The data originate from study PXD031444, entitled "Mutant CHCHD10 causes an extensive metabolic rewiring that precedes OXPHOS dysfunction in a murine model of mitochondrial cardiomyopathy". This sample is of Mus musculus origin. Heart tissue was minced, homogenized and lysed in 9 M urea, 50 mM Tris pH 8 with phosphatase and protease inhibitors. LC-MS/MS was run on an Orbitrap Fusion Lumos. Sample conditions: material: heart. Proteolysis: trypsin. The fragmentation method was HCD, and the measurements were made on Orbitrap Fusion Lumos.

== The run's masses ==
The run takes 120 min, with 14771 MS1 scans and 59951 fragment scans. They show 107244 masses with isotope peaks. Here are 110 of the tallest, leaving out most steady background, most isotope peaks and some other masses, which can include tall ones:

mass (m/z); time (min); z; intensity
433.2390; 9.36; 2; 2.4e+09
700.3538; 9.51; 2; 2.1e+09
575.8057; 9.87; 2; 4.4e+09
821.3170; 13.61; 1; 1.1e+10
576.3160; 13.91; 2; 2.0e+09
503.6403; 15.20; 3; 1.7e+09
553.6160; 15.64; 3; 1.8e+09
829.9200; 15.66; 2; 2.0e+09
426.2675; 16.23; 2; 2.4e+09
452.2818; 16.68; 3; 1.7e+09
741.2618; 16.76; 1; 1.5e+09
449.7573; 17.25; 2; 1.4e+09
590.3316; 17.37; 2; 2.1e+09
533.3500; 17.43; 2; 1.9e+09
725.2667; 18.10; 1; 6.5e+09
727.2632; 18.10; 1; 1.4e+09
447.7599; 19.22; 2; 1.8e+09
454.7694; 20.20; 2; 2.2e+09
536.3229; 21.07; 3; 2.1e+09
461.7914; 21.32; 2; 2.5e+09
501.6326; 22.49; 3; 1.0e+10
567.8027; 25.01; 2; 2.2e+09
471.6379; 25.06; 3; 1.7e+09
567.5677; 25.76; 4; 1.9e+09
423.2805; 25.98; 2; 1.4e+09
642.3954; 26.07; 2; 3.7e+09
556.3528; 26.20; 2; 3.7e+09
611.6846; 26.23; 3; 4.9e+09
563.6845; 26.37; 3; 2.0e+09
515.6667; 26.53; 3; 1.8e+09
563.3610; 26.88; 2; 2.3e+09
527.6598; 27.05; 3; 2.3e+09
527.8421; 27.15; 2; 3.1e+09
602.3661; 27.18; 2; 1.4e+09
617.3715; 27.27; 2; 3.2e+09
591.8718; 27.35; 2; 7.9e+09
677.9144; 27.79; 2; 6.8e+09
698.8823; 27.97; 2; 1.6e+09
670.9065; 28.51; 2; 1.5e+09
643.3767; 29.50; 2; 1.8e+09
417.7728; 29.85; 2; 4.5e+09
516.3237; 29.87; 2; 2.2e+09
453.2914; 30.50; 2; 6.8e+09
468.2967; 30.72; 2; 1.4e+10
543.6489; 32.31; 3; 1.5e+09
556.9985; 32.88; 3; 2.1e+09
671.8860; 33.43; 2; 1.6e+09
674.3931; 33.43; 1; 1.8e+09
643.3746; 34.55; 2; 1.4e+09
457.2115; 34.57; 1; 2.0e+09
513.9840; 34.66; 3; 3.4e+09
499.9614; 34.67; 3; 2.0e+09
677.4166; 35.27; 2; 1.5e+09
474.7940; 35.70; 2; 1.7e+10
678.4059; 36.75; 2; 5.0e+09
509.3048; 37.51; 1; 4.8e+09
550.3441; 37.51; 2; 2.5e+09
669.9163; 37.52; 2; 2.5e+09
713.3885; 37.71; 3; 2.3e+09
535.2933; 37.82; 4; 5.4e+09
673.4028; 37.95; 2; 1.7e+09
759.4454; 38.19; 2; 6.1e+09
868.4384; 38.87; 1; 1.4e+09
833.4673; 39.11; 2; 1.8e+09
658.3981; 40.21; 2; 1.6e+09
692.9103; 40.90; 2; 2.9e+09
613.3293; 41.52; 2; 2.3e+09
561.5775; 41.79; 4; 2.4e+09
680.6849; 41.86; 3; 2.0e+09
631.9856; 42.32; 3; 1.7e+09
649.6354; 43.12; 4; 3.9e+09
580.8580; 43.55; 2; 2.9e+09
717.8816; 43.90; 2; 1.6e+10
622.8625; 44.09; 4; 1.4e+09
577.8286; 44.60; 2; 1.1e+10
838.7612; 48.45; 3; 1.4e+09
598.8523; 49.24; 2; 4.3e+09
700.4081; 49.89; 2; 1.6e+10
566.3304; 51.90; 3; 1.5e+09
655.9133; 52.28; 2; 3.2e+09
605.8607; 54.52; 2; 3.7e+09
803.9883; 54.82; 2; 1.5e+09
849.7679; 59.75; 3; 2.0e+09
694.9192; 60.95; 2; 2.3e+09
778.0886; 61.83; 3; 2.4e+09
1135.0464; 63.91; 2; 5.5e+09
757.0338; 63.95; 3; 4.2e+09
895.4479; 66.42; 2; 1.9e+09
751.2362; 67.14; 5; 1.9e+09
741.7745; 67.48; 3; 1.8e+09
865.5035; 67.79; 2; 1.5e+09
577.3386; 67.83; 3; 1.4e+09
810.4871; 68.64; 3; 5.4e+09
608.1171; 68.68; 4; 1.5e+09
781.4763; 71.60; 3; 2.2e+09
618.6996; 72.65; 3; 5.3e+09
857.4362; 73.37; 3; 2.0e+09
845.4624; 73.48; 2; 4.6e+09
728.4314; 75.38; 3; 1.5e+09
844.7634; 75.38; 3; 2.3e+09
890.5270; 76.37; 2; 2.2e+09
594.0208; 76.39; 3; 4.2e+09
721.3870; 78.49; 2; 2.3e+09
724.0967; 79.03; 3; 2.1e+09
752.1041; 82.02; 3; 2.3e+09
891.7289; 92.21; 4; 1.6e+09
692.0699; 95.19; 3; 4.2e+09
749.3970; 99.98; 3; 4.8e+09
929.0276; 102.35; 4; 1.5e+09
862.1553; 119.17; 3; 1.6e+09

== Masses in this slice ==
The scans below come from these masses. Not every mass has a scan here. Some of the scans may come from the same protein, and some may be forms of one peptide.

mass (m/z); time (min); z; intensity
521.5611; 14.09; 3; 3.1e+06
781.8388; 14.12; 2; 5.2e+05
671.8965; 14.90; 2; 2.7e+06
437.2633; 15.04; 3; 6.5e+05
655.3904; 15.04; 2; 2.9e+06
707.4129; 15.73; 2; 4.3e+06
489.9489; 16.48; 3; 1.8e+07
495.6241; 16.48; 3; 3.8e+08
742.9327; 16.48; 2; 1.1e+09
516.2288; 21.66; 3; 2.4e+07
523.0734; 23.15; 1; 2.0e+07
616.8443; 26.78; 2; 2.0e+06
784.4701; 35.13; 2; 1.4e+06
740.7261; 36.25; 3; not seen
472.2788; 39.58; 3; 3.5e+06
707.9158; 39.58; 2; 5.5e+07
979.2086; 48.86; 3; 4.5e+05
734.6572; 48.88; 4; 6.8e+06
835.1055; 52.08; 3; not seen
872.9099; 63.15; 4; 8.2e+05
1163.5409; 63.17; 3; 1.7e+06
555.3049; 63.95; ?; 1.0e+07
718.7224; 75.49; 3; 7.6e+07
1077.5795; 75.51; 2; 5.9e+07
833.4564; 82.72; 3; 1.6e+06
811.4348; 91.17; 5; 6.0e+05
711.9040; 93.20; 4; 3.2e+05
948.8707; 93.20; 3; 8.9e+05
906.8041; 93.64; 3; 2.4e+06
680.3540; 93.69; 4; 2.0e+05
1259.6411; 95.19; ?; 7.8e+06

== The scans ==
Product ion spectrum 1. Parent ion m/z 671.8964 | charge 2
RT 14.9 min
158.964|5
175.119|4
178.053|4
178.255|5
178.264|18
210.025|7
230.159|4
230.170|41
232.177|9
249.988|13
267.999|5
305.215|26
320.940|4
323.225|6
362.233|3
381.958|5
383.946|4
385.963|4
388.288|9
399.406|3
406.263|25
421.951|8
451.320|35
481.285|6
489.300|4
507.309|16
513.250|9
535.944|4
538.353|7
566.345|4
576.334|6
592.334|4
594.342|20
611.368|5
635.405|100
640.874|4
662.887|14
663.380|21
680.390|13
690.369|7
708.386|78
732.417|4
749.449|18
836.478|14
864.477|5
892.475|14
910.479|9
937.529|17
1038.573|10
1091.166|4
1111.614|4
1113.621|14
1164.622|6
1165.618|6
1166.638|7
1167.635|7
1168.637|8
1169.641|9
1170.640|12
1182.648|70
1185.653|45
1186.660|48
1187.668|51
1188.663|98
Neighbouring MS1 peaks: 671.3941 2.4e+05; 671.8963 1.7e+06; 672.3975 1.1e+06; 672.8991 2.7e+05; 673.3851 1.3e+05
Ions assigned:
y1	451.320
y2	538.353
y3	635.405
y4	749.449
y5	836.478
y6	937.529
b1	406.263
b2	507.309
b3	594.342
b4	708.386
b6	892.475
y4-NH3	732.417
b2-H2O	489.300
b3-H2O	576.334
b4-H2O	690.369
a3	566.345
a4	680.390
a6	864.477
p-H2O++	662.887
p-NH3++	663.380
whole tag	305.215
Sequence: [TMTpro]-TTSNPSK[TMTpro] (firm)

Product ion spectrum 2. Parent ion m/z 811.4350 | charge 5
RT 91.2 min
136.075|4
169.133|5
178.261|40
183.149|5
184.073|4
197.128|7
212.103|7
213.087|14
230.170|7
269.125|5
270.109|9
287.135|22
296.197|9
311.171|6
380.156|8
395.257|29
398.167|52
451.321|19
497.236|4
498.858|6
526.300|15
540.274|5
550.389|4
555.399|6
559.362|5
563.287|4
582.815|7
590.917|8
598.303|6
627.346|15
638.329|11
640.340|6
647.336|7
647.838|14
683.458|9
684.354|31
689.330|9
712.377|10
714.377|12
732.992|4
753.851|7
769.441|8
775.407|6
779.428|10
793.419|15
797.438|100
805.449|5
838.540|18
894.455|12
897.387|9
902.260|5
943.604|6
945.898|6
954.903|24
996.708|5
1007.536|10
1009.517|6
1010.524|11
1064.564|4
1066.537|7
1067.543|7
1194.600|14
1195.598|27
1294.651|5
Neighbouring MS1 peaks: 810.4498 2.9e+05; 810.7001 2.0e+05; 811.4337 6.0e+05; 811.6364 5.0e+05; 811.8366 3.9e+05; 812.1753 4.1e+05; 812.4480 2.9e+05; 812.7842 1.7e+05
Ions assigned:
y1	451.321
y3	996.708
y3++	498.858
y4++	555.399
y5++	590.917
y7++	683.458
y8++	732.992
y10++	838.540
y10+++	559.362
y12++	943.604
b4	779.428
b5	894.455
b6	1007.536
b7	1064.564
Sequence: [TMTpro]-TMLEDLGM[Oxidation]DNEGDDDPVPLPNVNAAILK[TMTpro]K[TMTpro] (good)

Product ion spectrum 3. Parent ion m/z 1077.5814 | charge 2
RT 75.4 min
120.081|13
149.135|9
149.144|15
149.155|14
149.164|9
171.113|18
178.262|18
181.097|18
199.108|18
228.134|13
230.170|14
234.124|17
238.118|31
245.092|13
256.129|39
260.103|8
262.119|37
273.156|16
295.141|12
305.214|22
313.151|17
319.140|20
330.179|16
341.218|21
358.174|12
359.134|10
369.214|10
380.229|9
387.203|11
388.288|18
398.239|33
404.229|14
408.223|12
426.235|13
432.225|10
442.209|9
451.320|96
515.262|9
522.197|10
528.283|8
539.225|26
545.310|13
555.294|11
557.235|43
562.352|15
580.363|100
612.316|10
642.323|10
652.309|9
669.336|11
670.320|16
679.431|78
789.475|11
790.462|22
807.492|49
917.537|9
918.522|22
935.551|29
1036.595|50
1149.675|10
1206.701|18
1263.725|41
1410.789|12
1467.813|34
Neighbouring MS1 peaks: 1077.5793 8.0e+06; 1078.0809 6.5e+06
Ions assigned:
y1	451.320
y2	580.363
y3	679.431
y4	807.492
y5	935.551
y6	1036.595
y7	1149.675
y8	1206.701
y9	1263.725
y10	1410.789
y11	1467.813
y15++	918.522
b2	262.119
b3	319.140
y2-H2O	562.352
y4-H2O	789.475
y4-NH3	790.462
y5-H2O	917.537
b2-NH3	245.092
b6-NH3	557.235
b7-H2O	669.336
b7-NH3	670.320
a2	234.124
int GI	171.113
int PT-H2O	181.097
int PT	199.108
int QV	228.134
int GPT-H2O	238.118
int GPT	256.129
int GPTG	313.151
int TQQ	358.174
int PTGI	369.214
int PTGIG	426.235
immonium F	120.081
whole tag	305.214
Sequence: NFGPTGIGFGGLTQQVEK[TMTpro] (firm)

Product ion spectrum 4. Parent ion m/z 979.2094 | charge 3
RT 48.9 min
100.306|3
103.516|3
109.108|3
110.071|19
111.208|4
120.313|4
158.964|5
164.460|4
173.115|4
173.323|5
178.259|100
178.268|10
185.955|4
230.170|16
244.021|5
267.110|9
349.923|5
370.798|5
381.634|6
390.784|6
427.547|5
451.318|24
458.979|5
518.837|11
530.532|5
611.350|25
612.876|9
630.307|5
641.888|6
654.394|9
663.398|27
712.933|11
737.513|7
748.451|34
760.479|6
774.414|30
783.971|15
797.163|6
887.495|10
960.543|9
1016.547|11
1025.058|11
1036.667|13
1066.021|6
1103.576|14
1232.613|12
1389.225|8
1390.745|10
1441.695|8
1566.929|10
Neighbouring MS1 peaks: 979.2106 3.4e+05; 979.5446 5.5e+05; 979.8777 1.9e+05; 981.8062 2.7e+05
Ions assigned:
y1	451.318
y2	611.350
y3	774.414
y4	887.495
y5	1016.547
y6	1103.576
y7	1232.613
b1	737.513
b4	1036.667
b4++	518.837
b6++	612.876
b7++	663.398
b8++	712.933
b9++	748.451
b10	1566.929
b10++	783.971
b13++	960.543
b14++	1025.058
b7-H2O++	654.394
int HE	267.110
immonium H	110.071
Sequence: [TMTpro]-K[TMTpro]ALDSTTVAAHESEIYC[Carbamidomethyl]K[TMTpro] (firm)

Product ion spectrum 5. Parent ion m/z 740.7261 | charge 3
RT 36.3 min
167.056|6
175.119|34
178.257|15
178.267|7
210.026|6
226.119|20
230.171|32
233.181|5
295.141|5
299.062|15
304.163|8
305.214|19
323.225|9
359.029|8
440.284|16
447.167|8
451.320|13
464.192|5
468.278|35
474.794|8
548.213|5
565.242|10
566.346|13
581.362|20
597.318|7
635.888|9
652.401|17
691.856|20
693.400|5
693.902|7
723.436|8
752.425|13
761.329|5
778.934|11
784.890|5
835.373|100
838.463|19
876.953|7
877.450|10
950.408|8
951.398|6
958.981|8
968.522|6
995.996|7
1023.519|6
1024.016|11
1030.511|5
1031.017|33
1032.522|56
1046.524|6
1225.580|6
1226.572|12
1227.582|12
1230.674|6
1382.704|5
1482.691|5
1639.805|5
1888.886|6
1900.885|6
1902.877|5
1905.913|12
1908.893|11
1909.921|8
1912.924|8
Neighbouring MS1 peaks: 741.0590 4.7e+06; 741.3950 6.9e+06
Ions assigned:
y1	175.119
y2	304.163
y3	464.192
y4	565.242
y7	835.373
y8	950.408
y9	1382.704
y9++	691.856
y11++	784.890
y12	1639.805
y13++	876.953
b1	468.278
b2	581.362
b3	652.401
b4	723.436
b5	838.463
b6++	635.888
b7++	693.400
b9++	778.934
b13++	1023.519
y3-NH3	447.167
y4-NH3	548.213
y6-NH3	761.329
a1	440.284
whole tag	305.214
b7++ isotope	693.902
y13++ isotope	877.450
b13++ isotope	1024.016
Sequence: [TMTpro]-YLAADK[TMTpro]DGNVTC[Carbamidomethyl]ER (firm)

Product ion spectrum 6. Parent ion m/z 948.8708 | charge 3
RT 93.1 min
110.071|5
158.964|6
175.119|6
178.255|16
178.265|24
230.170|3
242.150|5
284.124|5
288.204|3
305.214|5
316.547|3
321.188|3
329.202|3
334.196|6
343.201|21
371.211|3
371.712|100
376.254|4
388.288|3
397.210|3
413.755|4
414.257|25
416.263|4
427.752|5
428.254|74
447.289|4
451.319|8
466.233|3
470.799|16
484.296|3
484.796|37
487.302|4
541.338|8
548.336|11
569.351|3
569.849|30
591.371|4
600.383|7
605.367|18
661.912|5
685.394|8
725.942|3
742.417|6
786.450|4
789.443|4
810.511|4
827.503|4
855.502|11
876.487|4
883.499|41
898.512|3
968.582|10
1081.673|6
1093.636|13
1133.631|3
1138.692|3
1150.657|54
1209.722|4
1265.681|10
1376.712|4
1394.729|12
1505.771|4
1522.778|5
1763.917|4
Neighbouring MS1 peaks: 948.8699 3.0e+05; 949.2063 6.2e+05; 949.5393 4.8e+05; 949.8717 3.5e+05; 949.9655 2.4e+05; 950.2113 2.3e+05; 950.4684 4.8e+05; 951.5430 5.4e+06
Ions assigned:
y1	175.119
y2	288.204
y3	416.263
y4	487.302
y5	600.383
y7	786.450
y8	883.499
y10	1093.636
y11	1150.657
y12	1265.681
y13	1394.729
y14	1522.778
y17	1763.917
b1	376.254
b2	447.289
b3	548.336
b4	685.394
b4++	343.201
b5	742.417
b5++	371.712
b6	855.502
b6++	428.254
b7	968.582
b7++	484.796
b8	1081.673
b8++	541.338
b9	1138.692
b9++	569.849
b10	1209.722
b10++	605.367
b11++	661.912
b12++	725.942
b15++	876.487
y11-NH3	1133.631
y13-H2O	1376.712
y14-NH3	1505.771
b4-H2O++	334.196
a6	827.503
int LQ	242.150
int PGE	284.124
int LPGE	397.210
immonium H	110.071
whole tag	305.214
Sequence: [TMTpro]-AATHGLILGALQEDGPLPGELAQLR (firm)

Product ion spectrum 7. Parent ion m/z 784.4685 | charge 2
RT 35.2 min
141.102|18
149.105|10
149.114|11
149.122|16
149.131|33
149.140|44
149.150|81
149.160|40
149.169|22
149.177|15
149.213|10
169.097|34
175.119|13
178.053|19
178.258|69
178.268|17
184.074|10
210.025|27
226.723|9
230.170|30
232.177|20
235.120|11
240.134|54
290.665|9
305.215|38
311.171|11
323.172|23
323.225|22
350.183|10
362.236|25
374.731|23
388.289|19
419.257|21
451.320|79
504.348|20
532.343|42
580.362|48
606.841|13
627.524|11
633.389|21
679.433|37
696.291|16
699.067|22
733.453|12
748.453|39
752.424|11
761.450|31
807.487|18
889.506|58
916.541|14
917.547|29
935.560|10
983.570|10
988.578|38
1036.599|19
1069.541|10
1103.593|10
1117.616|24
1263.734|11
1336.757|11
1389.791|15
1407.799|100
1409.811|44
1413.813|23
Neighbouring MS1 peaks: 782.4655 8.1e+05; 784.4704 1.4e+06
Against scan 3, this peptide measures about 586.23 Da lighter. The peaks in common include scan 3's y1, y2, y3, y4, y5 and y6.
Ions assigned:
y1	451.320
y2	580.362
y3	679.433
y4	807.487
y5	935.560
y6	1036.599
b1	362.236
b2	419.257
b3	532.343
b4	633.389
b5	761.450
b6	889.506
b7	988.578
b8	1117.616
y5-H2O	917.547
a3	504.348
a5	733.453
whole tag	305.215
Sequence: [TMTpro]-GGLTQQVEK[TMTpro] (firm)

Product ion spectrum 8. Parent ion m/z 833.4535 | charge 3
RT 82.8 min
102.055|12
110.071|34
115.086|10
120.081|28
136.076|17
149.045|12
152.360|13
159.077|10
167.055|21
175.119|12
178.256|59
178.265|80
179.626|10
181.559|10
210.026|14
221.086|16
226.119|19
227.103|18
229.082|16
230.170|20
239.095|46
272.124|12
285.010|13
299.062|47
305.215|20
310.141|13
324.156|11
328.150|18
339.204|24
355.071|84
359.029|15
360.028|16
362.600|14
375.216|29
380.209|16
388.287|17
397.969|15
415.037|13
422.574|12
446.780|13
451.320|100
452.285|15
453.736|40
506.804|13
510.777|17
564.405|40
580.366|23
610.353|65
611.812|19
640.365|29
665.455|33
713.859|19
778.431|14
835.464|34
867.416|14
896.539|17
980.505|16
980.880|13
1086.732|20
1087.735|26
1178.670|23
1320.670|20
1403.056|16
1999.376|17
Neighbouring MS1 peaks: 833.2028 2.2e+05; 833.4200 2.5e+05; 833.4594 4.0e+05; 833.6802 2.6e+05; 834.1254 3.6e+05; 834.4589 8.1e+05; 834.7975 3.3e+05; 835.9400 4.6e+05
Ions assigned:
y1	451.320
y2	564.405
y3	665.455
y7	1178.670
y14++	980.505
b1	452.285
b3	610.353
b5	835.464
b9	1320.670
int PET-H2O	310.141
int PET	328.150
int PQI	339.204
immonium E	102.055
immonium F	120.081
whole tag	305.215
Sequence: [TMTpro]-FSAPQIENEPETWTLK[TMTpro] (firm)

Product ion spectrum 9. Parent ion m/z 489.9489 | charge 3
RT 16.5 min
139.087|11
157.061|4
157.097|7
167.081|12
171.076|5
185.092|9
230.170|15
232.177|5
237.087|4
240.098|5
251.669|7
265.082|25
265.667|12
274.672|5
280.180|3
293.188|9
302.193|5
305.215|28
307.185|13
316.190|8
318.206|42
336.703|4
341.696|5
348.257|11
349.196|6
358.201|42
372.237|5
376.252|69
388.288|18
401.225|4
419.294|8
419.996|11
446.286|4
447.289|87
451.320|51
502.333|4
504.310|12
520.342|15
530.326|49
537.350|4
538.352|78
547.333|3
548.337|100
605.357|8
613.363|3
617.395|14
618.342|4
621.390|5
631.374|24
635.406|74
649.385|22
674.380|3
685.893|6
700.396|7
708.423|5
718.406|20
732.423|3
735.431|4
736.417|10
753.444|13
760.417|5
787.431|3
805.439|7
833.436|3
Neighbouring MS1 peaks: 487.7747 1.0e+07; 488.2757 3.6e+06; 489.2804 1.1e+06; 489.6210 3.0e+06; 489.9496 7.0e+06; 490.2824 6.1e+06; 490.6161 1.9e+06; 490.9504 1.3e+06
Compared with scan 1, this peptide measures about 125.05 Da heavier. Shared peaks include scan 1's y1, y2 and y3. Moved by the same mass: scan 1's b4 to 833.436 (b6 here).
Ions assigned:
y1	451.320
y2	538.352
y3	635.406
y3++	318.206
y4	732.423
b1	376.252
b2	447.289
b3	548.337
b4	649.385
b5	736.417
b6	833.436
y3-H2O	617.395
y4-NH3++	358.201
y5-H2O++	401.225
b3-H2O	530.326
b4-H2O	631.374
b5-H2O	718.406
a1	348.257
a2	419.294
a3	520.342
a4	621.390
a5	708.423
a6	805.439
int PS-CO	157.097
int PS-H2O	167.081
int PS	185.092
whole tag	305.215
Sequence: [TMTpro]-AATTSN[Ammonia-loss]PSK[TMTpro] (good)

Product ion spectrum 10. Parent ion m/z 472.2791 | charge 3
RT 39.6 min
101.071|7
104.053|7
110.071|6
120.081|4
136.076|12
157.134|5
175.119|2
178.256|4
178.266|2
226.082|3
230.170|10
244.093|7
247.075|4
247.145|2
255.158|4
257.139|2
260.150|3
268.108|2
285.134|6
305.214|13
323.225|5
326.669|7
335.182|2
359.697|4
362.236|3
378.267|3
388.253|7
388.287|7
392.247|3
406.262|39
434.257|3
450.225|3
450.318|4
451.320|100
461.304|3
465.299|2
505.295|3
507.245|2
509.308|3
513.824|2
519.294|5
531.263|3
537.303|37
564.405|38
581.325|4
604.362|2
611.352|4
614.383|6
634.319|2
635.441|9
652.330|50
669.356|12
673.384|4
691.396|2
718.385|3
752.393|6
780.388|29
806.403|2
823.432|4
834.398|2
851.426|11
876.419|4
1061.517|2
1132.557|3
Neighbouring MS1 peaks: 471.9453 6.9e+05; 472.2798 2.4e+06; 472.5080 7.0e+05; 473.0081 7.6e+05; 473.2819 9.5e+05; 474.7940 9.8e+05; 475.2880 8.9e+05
Ions assigned:
y1	451.320
y2	564.405
y3	635.441
b1	406.262
b2	537.303
b3	652.330
b4	780.388
b5	851.426
b2-H2O	519.294
b3-H2O	634.319
b5-NH3	834.398
a1	378.267
a2	509.308
a4	752.393
a5	823.432
int DQ	244.093
int MD	247.075
immonium Q	101.071
immonium M	104.053
whole tag	305.214
Sequence: [TMTpro]-TMDQALK[TMTpro] (firm)

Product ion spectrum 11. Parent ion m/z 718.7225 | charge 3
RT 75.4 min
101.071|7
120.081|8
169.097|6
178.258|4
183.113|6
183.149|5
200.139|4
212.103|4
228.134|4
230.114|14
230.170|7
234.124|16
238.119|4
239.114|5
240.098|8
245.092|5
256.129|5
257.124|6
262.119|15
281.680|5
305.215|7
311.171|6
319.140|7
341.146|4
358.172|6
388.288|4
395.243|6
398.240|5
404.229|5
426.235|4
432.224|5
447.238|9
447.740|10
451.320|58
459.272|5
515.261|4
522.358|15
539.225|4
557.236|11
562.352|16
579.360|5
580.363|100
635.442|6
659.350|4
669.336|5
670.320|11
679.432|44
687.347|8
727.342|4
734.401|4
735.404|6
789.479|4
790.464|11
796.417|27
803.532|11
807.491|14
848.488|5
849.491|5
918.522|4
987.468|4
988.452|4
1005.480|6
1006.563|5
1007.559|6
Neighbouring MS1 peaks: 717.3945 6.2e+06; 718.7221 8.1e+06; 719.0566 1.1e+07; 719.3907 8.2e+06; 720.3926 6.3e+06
The same neutral mass as scan 3, in a different charge state and at about the same time. The peaks in common include that scan's b2, b3, y1, y2, y3, y4 and y15++.
Ions assigned:
y1	451.320
y2	580.363
y3	679.432
y4	807.491
y15++	918.522
b2	262.119
b3	319.140
b7	687.347
b11	1005.480
y2-H2O	562.352
y2-H2O++	281.680
y4-H2O	789.479
y4-NH3	790.464
y4-H2O++	395.243
y5-H2O++	459.272
b2-NH3	245.092
b6-NH3	557.236
b7-H2O	669.336
b7-NH3	670.320
b8-NH3	727.342
b11-H2O	987.468
b11-NH3	988.452
a2	234.124
a7	659.350
int QV-CO	200.139
int TQ-H2O	212.103
int QV	228.134
int TQ	230.114
int GPT-H2O	238.119
int GPT	256.129
int QQ	257.124
int TQQ	358.172
int PTGIG	426.235
immonium Q	101.071
immonium F	120.081
whole tag	305.215
Sequence: NFGPTGIGFGGLTQQVEK[TMTpro] (good)

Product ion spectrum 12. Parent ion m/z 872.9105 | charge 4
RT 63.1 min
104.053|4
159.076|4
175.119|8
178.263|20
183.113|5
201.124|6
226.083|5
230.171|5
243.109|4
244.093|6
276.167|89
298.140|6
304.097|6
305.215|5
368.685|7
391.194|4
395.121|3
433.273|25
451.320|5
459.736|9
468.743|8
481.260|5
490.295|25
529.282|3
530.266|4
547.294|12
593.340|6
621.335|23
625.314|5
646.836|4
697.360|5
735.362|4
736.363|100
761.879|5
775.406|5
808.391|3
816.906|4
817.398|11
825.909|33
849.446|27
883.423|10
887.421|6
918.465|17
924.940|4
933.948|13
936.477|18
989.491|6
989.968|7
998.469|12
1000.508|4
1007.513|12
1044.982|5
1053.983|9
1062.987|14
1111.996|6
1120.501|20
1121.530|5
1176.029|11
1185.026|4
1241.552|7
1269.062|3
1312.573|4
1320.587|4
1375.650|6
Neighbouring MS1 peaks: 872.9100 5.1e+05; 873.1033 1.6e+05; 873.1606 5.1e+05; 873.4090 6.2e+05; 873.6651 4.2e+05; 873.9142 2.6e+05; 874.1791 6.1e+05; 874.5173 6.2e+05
Ions assigned:
y1	175.119
y2	276.167
y3	391.194
y4	547.294
y6	775.406
y10++	646.836
y11++	697.360
y12++	761.879
y13++	825.909
y14++	883.423
y15++	933.948
y16++	998.469
y17++	1062.987
y18++	1120.501
y20++	1241.552
y22++	1320.587
b1	433.273
b2	490.295
b3	621.335
b4	736.363
b5	849.446
b6	936.477
b7	1007.513
y4-H2O	529.282
y4-NH3	530.266
y7-NH3	887.421
y8-NH3	1000.508
y13-H2O++	816.906
y13-NH3++	817.398
y15-H2O++	924.940
y17-H2O++	1053.983
y18-NH3++	1111.996
b6-H2O	918.465
a3	593.340
int SA	159.076
int LS-H2O	183.113
int LS	201.124
int NQ	243.109
int QD	244.093
int GMD	304.097
immonium M	104.053
whole tag	305.215
Sequence: [TMTpro]-QGMDLSANQDEETDQETFQLEIDRDTR (firm)

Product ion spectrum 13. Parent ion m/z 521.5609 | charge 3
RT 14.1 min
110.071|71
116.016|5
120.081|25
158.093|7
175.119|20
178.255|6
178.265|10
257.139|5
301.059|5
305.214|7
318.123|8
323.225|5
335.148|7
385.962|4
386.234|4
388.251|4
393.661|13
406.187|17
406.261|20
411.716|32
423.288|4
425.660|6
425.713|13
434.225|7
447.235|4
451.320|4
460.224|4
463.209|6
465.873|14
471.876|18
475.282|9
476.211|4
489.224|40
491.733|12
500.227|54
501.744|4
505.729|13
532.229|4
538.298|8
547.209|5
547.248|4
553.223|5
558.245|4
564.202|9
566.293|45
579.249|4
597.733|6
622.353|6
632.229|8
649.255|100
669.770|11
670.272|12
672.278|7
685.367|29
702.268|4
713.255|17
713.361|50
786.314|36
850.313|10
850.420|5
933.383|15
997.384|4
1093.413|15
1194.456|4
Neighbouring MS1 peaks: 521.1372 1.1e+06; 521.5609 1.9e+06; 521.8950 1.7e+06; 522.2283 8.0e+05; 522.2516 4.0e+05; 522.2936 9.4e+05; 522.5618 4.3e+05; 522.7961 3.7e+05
Ions assigned:
y1	175.119
y2	335.148
y3	406.187
y4	553.223
y5	713.255
y6	850.313
y6++	425.660
y7	997.384
b1	406.261
b2	566.293
b3	713.361
b4	850.420
b4++	425.713
b5++	505.729
b6++	579.249
y1-NH3	158.093
y2-NH3	318.123
y4-CH4SO	489.224
y5-CH4SO	649.255
y6-CH4SO	786.314
y6-CH4SO++	393.661
y7-CH4SO	933.383
y8-CH4SO	1093.413
a2	538.298
a3	685.367
p-CH4SO+++	500.227
immonium H	110.071
immonium F	120.081
whole tag	305.214
Sequence: [TMTpro]-TC[Carbamidomethyl]FHC[Carbamidomethyl]M[Oxidation]AC[Carbamidomethyl]R (firm)

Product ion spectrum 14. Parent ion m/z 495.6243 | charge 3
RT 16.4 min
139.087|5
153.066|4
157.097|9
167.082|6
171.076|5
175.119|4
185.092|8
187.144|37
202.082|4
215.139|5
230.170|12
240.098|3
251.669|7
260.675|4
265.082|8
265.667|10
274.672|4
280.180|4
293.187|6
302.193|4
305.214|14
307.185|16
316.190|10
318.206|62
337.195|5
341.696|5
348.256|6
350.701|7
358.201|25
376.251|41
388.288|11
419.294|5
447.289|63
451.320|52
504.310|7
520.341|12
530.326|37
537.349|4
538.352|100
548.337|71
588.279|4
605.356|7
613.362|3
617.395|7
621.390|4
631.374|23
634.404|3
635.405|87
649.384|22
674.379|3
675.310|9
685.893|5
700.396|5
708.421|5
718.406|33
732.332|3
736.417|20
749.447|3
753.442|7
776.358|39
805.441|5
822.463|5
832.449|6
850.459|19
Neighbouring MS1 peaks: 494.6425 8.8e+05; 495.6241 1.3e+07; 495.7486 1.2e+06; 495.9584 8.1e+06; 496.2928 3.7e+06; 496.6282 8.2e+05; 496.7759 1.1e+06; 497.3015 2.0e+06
Compared with scan 9, this peptide measures about 17.03 Da heavier. Shared peaks include scan 9's b2, b3, b4, b5, y1, y2, y3 and y3++. Moved by the same mass: scan 9's b6 to 850.459, y4 to 749.447.
Ions assigned:
y1	451.320
y2	538.352
y3	635.405
y3++	318.206
y4	749.447
b1	376.251
b2	447.289
b3	548.337
b4	649.384
b5	736.417
b6	850.459
y2-H2O++	260.675
y3-H2O	617.395
b3-H2O	530.326
b4-H2O	631.374
b5-H2O	718.406
b6-H2O	832.449
a1	348.256
a2	419.294
a3	520.341
a4	621.390
a5	708.421
a6	822.463
int PS-CO	157.097
int PS-H2O	167.082
int PS	185.092
int SN	202.082
whole tag	305.214
Sequence: [TMTpro]-AATTSNPSK[TMTpro] (firm)

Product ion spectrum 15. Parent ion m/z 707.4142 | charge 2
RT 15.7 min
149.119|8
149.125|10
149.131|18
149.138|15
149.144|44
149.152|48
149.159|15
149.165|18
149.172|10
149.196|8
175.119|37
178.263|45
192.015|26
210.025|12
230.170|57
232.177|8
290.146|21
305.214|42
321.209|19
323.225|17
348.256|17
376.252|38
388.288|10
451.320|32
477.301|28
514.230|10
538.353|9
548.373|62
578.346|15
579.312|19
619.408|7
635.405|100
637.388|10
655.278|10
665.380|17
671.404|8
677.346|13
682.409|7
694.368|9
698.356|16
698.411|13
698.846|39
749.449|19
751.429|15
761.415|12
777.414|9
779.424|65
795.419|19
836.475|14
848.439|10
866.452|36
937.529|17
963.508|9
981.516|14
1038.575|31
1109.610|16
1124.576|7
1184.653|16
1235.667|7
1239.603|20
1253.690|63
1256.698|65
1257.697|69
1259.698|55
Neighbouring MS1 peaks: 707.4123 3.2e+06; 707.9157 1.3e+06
Relative to scan 1, the neutral mass is about 71.04 Da heavier. The peaks in common include scan 1's y1, y2, y3, y4, y5 and y6. Shifted by that mass: that scan's b1 to 477.301 (b2 here), b2 to 578.346 (b3 here), b3 to 665.380 (b4 here), b4 to 779.424 (b5 here), b6 to 963.508 (b7 here).
Ions assigned:
y1	451.320
y2	538.353
y3	635.405
y4	749.449
y5	836.475
y6	937.529
y7	1038.575
b1	376.252
b2	477.301
b3	578.346
b4	665.380
b5	779.424
b7	963.508
b5-H2O	761.415
a1	348.256
a4	637.388
a5	751.429
p-H2O++	698.411
whole tag	305.214
Sequence: [TMTpro]-ATTSNPSK[TMTpro] (firm)

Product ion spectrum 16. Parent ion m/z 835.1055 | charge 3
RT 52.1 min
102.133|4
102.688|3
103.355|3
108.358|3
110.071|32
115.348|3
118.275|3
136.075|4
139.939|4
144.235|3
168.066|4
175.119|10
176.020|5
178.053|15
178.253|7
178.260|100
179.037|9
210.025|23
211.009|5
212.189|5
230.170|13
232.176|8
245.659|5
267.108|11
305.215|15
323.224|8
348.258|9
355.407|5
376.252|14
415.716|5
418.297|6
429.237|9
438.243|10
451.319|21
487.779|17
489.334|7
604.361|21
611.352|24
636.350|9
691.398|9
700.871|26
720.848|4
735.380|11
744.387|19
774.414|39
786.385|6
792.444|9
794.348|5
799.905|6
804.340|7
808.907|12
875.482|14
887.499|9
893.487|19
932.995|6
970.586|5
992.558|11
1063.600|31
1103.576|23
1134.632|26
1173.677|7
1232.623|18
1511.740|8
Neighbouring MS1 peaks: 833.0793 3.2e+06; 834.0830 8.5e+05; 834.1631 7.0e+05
Against scan 4, the neutral mass is about 432.31 Da lighter. The peaks in common include scan 4's y1, y2, y3, y4, y6 and y7. Shifted by that mass, divided by the ion's charge: that scan's b4 to 604.361 (b3 here), b10 to 1134.632 (b9 here), b13++ to 744.387 (b12++ here), b14++ to 808.907 (b13++ here).
Ions assigned:
y1	451.319
y2	611.352
y3	774.414
y4	887.499
y6	1103.576
y7	1232.623
y10	1511.740
b1	376.252
b2	489.334
b3	604.361
b4	691.398
b5	792.444
b6	893.487
b7	992.558
b8	1063.600
b9	1134.632
b10++	636.350
b11++	700.871
b12++	744.387
b13++	808.907
b6-H2O	875.482
b12-H2O++	735.380
b13-H2O++	799.905
a1	348.258
int HE	267.108
immonium H	110.071
immonium Y	136.075
whole tag	305.215
Sequence: [TMTpro]-ALDSTTVAAHESEIYC[Carbamidomethyl]K[TMTpro] (firm)

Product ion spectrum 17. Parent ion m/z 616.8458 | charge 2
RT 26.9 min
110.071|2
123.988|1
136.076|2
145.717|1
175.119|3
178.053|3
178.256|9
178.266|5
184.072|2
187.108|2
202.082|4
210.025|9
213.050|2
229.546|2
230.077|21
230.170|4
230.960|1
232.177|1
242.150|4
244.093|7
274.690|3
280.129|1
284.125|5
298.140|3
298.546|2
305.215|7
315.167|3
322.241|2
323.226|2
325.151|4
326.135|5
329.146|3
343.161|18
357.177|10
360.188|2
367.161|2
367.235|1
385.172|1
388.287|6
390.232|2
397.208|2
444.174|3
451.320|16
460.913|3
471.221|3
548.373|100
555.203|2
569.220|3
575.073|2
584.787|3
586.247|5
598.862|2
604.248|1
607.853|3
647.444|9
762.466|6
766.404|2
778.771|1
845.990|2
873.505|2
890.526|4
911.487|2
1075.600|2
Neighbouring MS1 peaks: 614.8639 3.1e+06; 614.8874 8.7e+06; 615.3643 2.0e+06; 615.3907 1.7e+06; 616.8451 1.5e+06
Ions assigned:
y1	451.320
y2	548.373
y3	647.444
y4	762.466
y5	890.526
b2	230.077
b3	343.161
b4	471.221
b5	586.247
y5-NH3	873.505
b2-NH3	213.050
b3-H2O	325.151
b3-NH3	326.135
b5-NH3	569.220
a2	202.082
a3	315.167
int LQ	242.150
int QD	244.093
int DLQ	357.177
whole tag	305.215
Sequence: NDLQDVPK[TMTpro] (firm)

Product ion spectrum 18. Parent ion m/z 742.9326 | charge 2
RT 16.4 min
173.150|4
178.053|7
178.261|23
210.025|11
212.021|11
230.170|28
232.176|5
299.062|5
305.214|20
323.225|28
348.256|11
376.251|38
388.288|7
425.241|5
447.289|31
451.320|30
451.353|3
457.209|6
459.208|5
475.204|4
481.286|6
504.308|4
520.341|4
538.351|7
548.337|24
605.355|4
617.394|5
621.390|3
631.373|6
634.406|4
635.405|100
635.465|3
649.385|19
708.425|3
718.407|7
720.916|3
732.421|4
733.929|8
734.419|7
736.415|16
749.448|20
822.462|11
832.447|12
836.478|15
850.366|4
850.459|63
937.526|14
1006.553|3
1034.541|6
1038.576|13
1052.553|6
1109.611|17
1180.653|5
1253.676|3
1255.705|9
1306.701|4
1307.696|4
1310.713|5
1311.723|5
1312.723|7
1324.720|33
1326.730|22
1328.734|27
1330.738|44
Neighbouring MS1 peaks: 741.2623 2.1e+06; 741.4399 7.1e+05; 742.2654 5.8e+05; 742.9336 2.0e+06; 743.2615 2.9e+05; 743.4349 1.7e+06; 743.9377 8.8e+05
Same neutral mass as scan 14, at another charge and at about the same time. Shared peaks include that scan's b3, b4, b5, b6, y1, y2, y3 and y4.
Ions assigned:
y1	451.320
y2	538.351
y3	635.405
y4	749.448
y5	836.478
y6	937.526
y7	1038.576
y8	1109.611
b1	376.251
b2	447.289
b3	548.337
b4	649.385
b5	736.415
b6	850.459
b8	1034.541
y3-H2O	617.394
y4-NH3	732.421
b4-H2O	631.373
b5-H2O	718.407
b6-H2O	832.447
a1	348.256
a3	520.341
a4	621.390
a5	708.425
a6	822.462
a8	1006.553
p-H2O++	733.929
p-NH3++	734.419
whole tag	305.214
Sequence: [TMTpro]-AATTSNPSK[TMTpro] (firm)

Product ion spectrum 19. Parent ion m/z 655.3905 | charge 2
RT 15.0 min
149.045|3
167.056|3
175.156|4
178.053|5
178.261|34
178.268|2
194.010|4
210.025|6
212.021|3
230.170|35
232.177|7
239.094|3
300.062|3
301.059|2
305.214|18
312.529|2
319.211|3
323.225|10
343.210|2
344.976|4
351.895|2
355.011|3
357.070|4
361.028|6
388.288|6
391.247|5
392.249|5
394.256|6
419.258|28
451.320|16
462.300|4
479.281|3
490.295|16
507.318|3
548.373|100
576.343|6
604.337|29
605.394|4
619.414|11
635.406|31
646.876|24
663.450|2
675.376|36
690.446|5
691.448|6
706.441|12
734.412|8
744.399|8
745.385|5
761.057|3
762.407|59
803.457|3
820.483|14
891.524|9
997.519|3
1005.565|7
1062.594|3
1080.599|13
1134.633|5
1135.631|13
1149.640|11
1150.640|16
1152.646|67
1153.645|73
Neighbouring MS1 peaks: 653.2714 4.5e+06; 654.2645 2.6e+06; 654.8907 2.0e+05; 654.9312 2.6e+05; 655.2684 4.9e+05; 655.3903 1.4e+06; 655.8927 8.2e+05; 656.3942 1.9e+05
Ions assigned:
y1	451.320
y2	548.373
y3	635.406
y4	706.441
y5	820.483
y6	891.524
b1	419.258
b2	490.295
b3	604.337
b4	675.376
b5	762.407
y5-NH3	803.457
b5-H2O	744.399
b5-NH3	745.385
a2	462.300
a3	576.343
a5	734.412
p-NH3++	646.876
whole tag	305.214
Sequence: [TMTpro]-NANASPK[TMTpro] (firm)

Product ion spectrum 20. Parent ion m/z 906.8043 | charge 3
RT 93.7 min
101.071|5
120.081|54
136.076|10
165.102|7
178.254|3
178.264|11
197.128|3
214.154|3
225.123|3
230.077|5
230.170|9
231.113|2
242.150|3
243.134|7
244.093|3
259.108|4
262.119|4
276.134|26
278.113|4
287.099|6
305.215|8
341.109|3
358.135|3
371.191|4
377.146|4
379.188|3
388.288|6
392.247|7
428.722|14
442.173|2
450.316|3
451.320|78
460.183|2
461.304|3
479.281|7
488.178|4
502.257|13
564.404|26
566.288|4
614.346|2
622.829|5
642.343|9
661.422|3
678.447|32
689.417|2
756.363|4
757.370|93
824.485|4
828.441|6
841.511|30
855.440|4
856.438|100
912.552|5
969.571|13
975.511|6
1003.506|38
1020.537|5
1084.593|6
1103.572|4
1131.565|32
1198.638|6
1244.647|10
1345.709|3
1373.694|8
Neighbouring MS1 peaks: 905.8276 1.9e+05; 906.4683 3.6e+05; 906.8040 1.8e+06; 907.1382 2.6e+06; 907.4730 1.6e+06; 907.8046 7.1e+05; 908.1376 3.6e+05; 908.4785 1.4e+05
Ions assigned:
y1	451.320
y2	564.404
y3	678.447
y4	841.511
y5	912.552
y6	969.571
y7	1084.593
y8	1198.638
y9	1345.709
b1	392.247
b2	479.281
b3	642.343
b4	757.370
b5	856.438
b6	1003.506
b7	1131.565
b8	1244.647
b9	1373.694
y3-NH3	661.422
y4-NH3	824.485
a3	614.346
a5	828.441
a6	975.511
a7	1103.572
int QL-CO	214.154
int LE-H2O	225.123
int ND	230.077
int QL	242.150
int LE	243.134
int DGA	244.093
int FN	262.119
int FQ	276.134
int YN	278.113
int NDG	287.099
int NDGA	358.135
int QLE	371.191
int FND	377.146
immonium Q	101.071
immonium F	120.081
immonium Y	136.076
whole tag	305.215
Sequence: [TMTpro]-SSYDVFQLEFNDGAYNIK[TMTpro] (firm)

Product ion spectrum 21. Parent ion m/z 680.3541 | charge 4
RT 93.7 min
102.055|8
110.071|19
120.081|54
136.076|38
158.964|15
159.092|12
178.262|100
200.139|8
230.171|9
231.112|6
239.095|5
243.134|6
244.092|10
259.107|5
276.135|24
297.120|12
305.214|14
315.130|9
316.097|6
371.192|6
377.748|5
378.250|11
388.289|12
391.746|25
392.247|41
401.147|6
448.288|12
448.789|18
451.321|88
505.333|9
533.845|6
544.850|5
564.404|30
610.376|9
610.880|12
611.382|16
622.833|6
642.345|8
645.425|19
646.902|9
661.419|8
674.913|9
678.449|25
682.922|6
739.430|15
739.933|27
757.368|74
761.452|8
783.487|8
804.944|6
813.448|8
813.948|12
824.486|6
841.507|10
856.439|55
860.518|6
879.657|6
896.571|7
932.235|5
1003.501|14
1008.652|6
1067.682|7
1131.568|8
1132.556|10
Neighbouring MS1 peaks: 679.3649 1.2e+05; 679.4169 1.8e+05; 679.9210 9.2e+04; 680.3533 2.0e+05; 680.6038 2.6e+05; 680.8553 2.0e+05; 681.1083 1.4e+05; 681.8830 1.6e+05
Same neutral mass as scan 20, in a different charge state and at about the same time. Shared peaks include scan 20's b4, b5, b6, b7, y1, y2, y3 and y4.
Ions assigned:
y1	451.321
y2	564.404
y3	678.449
y4	841.507
b1	392.247
b3	642.345
b4	757.368
b5	856.439
b6	1003.501
b7	1131.568
y3-NH3	661.419
y4-NH3	824.486
int LE	243.134
int DGA	244.092
int FQ	276.135
int QLE	371.192
immonium E	102.055
immonium F	120.081
immonium Y	136.076
whole tag	305.214
Sequence: [TMTpro]-SSYDVFQLEFNDGAYNIK[TMTpro] (firm)

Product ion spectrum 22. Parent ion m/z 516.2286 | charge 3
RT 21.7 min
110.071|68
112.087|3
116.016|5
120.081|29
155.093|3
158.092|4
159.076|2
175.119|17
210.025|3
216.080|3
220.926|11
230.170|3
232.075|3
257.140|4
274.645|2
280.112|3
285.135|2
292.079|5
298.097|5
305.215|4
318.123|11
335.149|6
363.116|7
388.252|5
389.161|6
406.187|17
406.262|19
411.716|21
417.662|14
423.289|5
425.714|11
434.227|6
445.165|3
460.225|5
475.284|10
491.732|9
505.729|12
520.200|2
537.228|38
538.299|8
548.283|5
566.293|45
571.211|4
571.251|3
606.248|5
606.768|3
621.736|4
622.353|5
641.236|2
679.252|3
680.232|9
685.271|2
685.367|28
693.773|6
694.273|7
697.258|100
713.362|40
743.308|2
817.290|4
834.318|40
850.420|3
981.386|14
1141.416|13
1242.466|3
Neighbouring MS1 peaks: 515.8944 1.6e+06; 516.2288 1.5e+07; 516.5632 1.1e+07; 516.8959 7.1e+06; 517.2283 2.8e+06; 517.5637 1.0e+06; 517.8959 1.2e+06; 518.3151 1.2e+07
Compared with scan 13, this peptide measures about 16.00 Da lighter. The peaks in common include that scan's b2, b3, b4, b4++, b5++, y1, y2 and y3. Moved by the same mass, divided by the ion's charge: that scan's b6++ to 571.251, y4 to 537.228, y5 to 697.258, y6 to 834.318, y6++ to 417.662.
Ions assigned:
y1	175.119
y2	335.149
y3	406.187
y4	537.228
y5	697.258
y6	834.318
y6++	417.662
y7	981.386
y8	1141.416
y8++	571.211
b1	406.262
b2	566.293
b3	713.362
b4	850.420
b4++	425.714
b5++	505.729
b6++	571.251
b7++	606.768
y1-NH3	158.092
y2-NH3	318.123
y3-NH3	389.161
y4-NH3	520.200
y5-NH3	680.232
y6-NH3	817.290
b2-H2O	548.283
a2	538.299
a3	685.367
int AC[Carbamidomethyl]	232.075
int FH-CO	257.140
int FH	285.135
int C[Carbamidomethyl]M	292.079
int HC[Carbamidomethyl]	298.097
int C[Carbamidomethyl]MA	363.116
int C[Carbamidomethyl]FH	445.165
immonium H	110.071
immonium R-NH3	112.087
immonium F	120.081
whole tag	305.215
Sequence: [TMTpro]-TC[Carbamidomethyl]FHC[Carbamidomethyl]MAC[Carbamidomethyl]R (firm)

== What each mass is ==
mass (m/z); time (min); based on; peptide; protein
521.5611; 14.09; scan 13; [TMTpro]-TC[Carbamidomethyl]FHC[Carbamidomethyl]M[Oxidation]AC[Carbamidomethyl]R; Csrp3
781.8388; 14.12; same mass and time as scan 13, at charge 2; [TMTpro]-TC[Carbamidomethyl]FHC[Carbamidomethyl]M[Oxidation]AC[Carbamidomethyl]R; Csrp3
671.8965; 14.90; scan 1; [TMTpro]-TTSNPSK[TMTpro]; Csrp3
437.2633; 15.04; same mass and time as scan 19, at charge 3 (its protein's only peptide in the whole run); [TMTpro]-NANASPK[TMTpro]; Ifi211 (or a close relative) (rests on one peptide)
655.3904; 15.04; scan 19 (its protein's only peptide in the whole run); [TMTpro]-NANASPK[TMTpro]; Ifi211 (or a close relative) (rests on one peptide)
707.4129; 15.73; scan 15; [TMTpro]-ATTSNPSK[TMTpro]; Csrp3
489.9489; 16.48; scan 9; [TMTpro]-AATTSN[Ammonia-loss]PSK[TMTpro]; Csrp3
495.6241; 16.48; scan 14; [TMTpro]-AATTSNPSK[TMTpro]; Csrp3
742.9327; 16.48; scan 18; [TMTpro]-AATTSNPSK[TMTpro]; Csrp3
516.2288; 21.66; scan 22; [TMTpro]-TC[Carbamidomethyl]FHC[Carbamidomethyl]MAC[Carbamidomethyl]R; Csrp3
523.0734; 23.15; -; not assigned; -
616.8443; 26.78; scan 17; NDLQDVPK[TMTpro]; Spart
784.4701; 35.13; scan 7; [TMTpro]-GGLTQQVEK[TMTpro]; Csrp3
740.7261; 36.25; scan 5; [TMTpro]-YLAADK[TMTpro]DGNVTC[Carbamidomethyl]ER; Fscn1
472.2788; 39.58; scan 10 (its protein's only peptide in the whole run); [TMTpro]-TMDQALK[TMTpro]; Tpm2 (or a close relative) (rests on one peptide)
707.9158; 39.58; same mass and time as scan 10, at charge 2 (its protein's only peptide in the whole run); [TMTpro]-TMDQALK[TMTpro]; Tpm2 (or a close relative) (rests on one peptide)
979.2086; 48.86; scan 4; [TMTpro]-K[TMTpro]ALDSTTVAAHESEIYC[Carbamidomethyl]K[TMTpro]; Csrp3
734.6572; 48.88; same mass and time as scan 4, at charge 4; [TMTpro]-K[TMTpro]ALDSTTVAAHESEIYC[Carbamidomethyl]K[TMTpro]; Csrp3
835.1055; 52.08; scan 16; [TMTpro]-ALDSTTVAAHESEIYC[Carbamidomethyl]K[TMTpro]; Csrp3
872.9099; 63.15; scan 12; [TMTpro]-QGMDLSANQDEETDQETFQLEIDRDTR; Fscn1
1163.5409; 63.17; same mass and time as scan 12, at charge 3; [TMTpro]-QGMDLSANQDEETDQETFQLEIDRDTR; Fscn1
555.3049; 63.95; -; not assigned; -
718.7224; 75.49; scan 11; NFGPTGIGFGGLTQQVEK[TMTpro]; Csrp3
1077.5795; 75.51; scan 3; NFGPTGIGFGGLTQQVEK[TMTpro]; Csrp3
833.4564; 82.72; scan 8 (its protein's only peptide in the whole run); [TMTpro]-FSAPQIENEPETWTLK[TMTpro]; Il10rb (rests on one peptide)
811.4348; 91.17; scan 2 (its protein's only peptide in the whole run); [TMTpro]-TMLEDLGM[Oxidation]DNEGDDDPVPLPNVNAAILK[TMTpro]K[TMTpro]; a variant or close relative of Skp1 (rests on one peptide)
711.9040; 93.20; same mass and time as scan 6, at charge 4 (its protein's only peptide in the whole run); [TMTpro]-AATHGLILGALQEDGPLPGELAQLR; Rusf1 (rests on one peptide)
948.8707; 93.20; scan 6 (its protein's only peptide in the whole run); [TMTpro]-AATHGLILGALQEDGPLPGELAQLR; Rusf1 (rests on one peptide)
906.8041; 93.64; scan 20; [TMTpro]-SSYDVFQLEFNDGAYNIK[TMTpro]; Fscn1
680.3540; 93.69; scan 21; [TMTpro]-SSYDVFQLEFNDGAYNIK[TMTpro]; Fscn1
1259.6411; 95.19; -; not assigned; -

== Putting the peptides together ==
- Scans 1, 3, 4, 7, 9, 11, 13, 14, 15, 16, 18 and 22: 8 peptides of Cysteine and glycine-rich protein 3 (Csrp3, P50462). These scans cover residues 33-59, 101-109 and 175-192 of its 194 residues.
- Scans 5, 12, 20 and 21: 3 peptides of Fascin (Fscn1, Q61553). These scans cover residues 69-82, 277-303 and 409-426 of its 493 residues.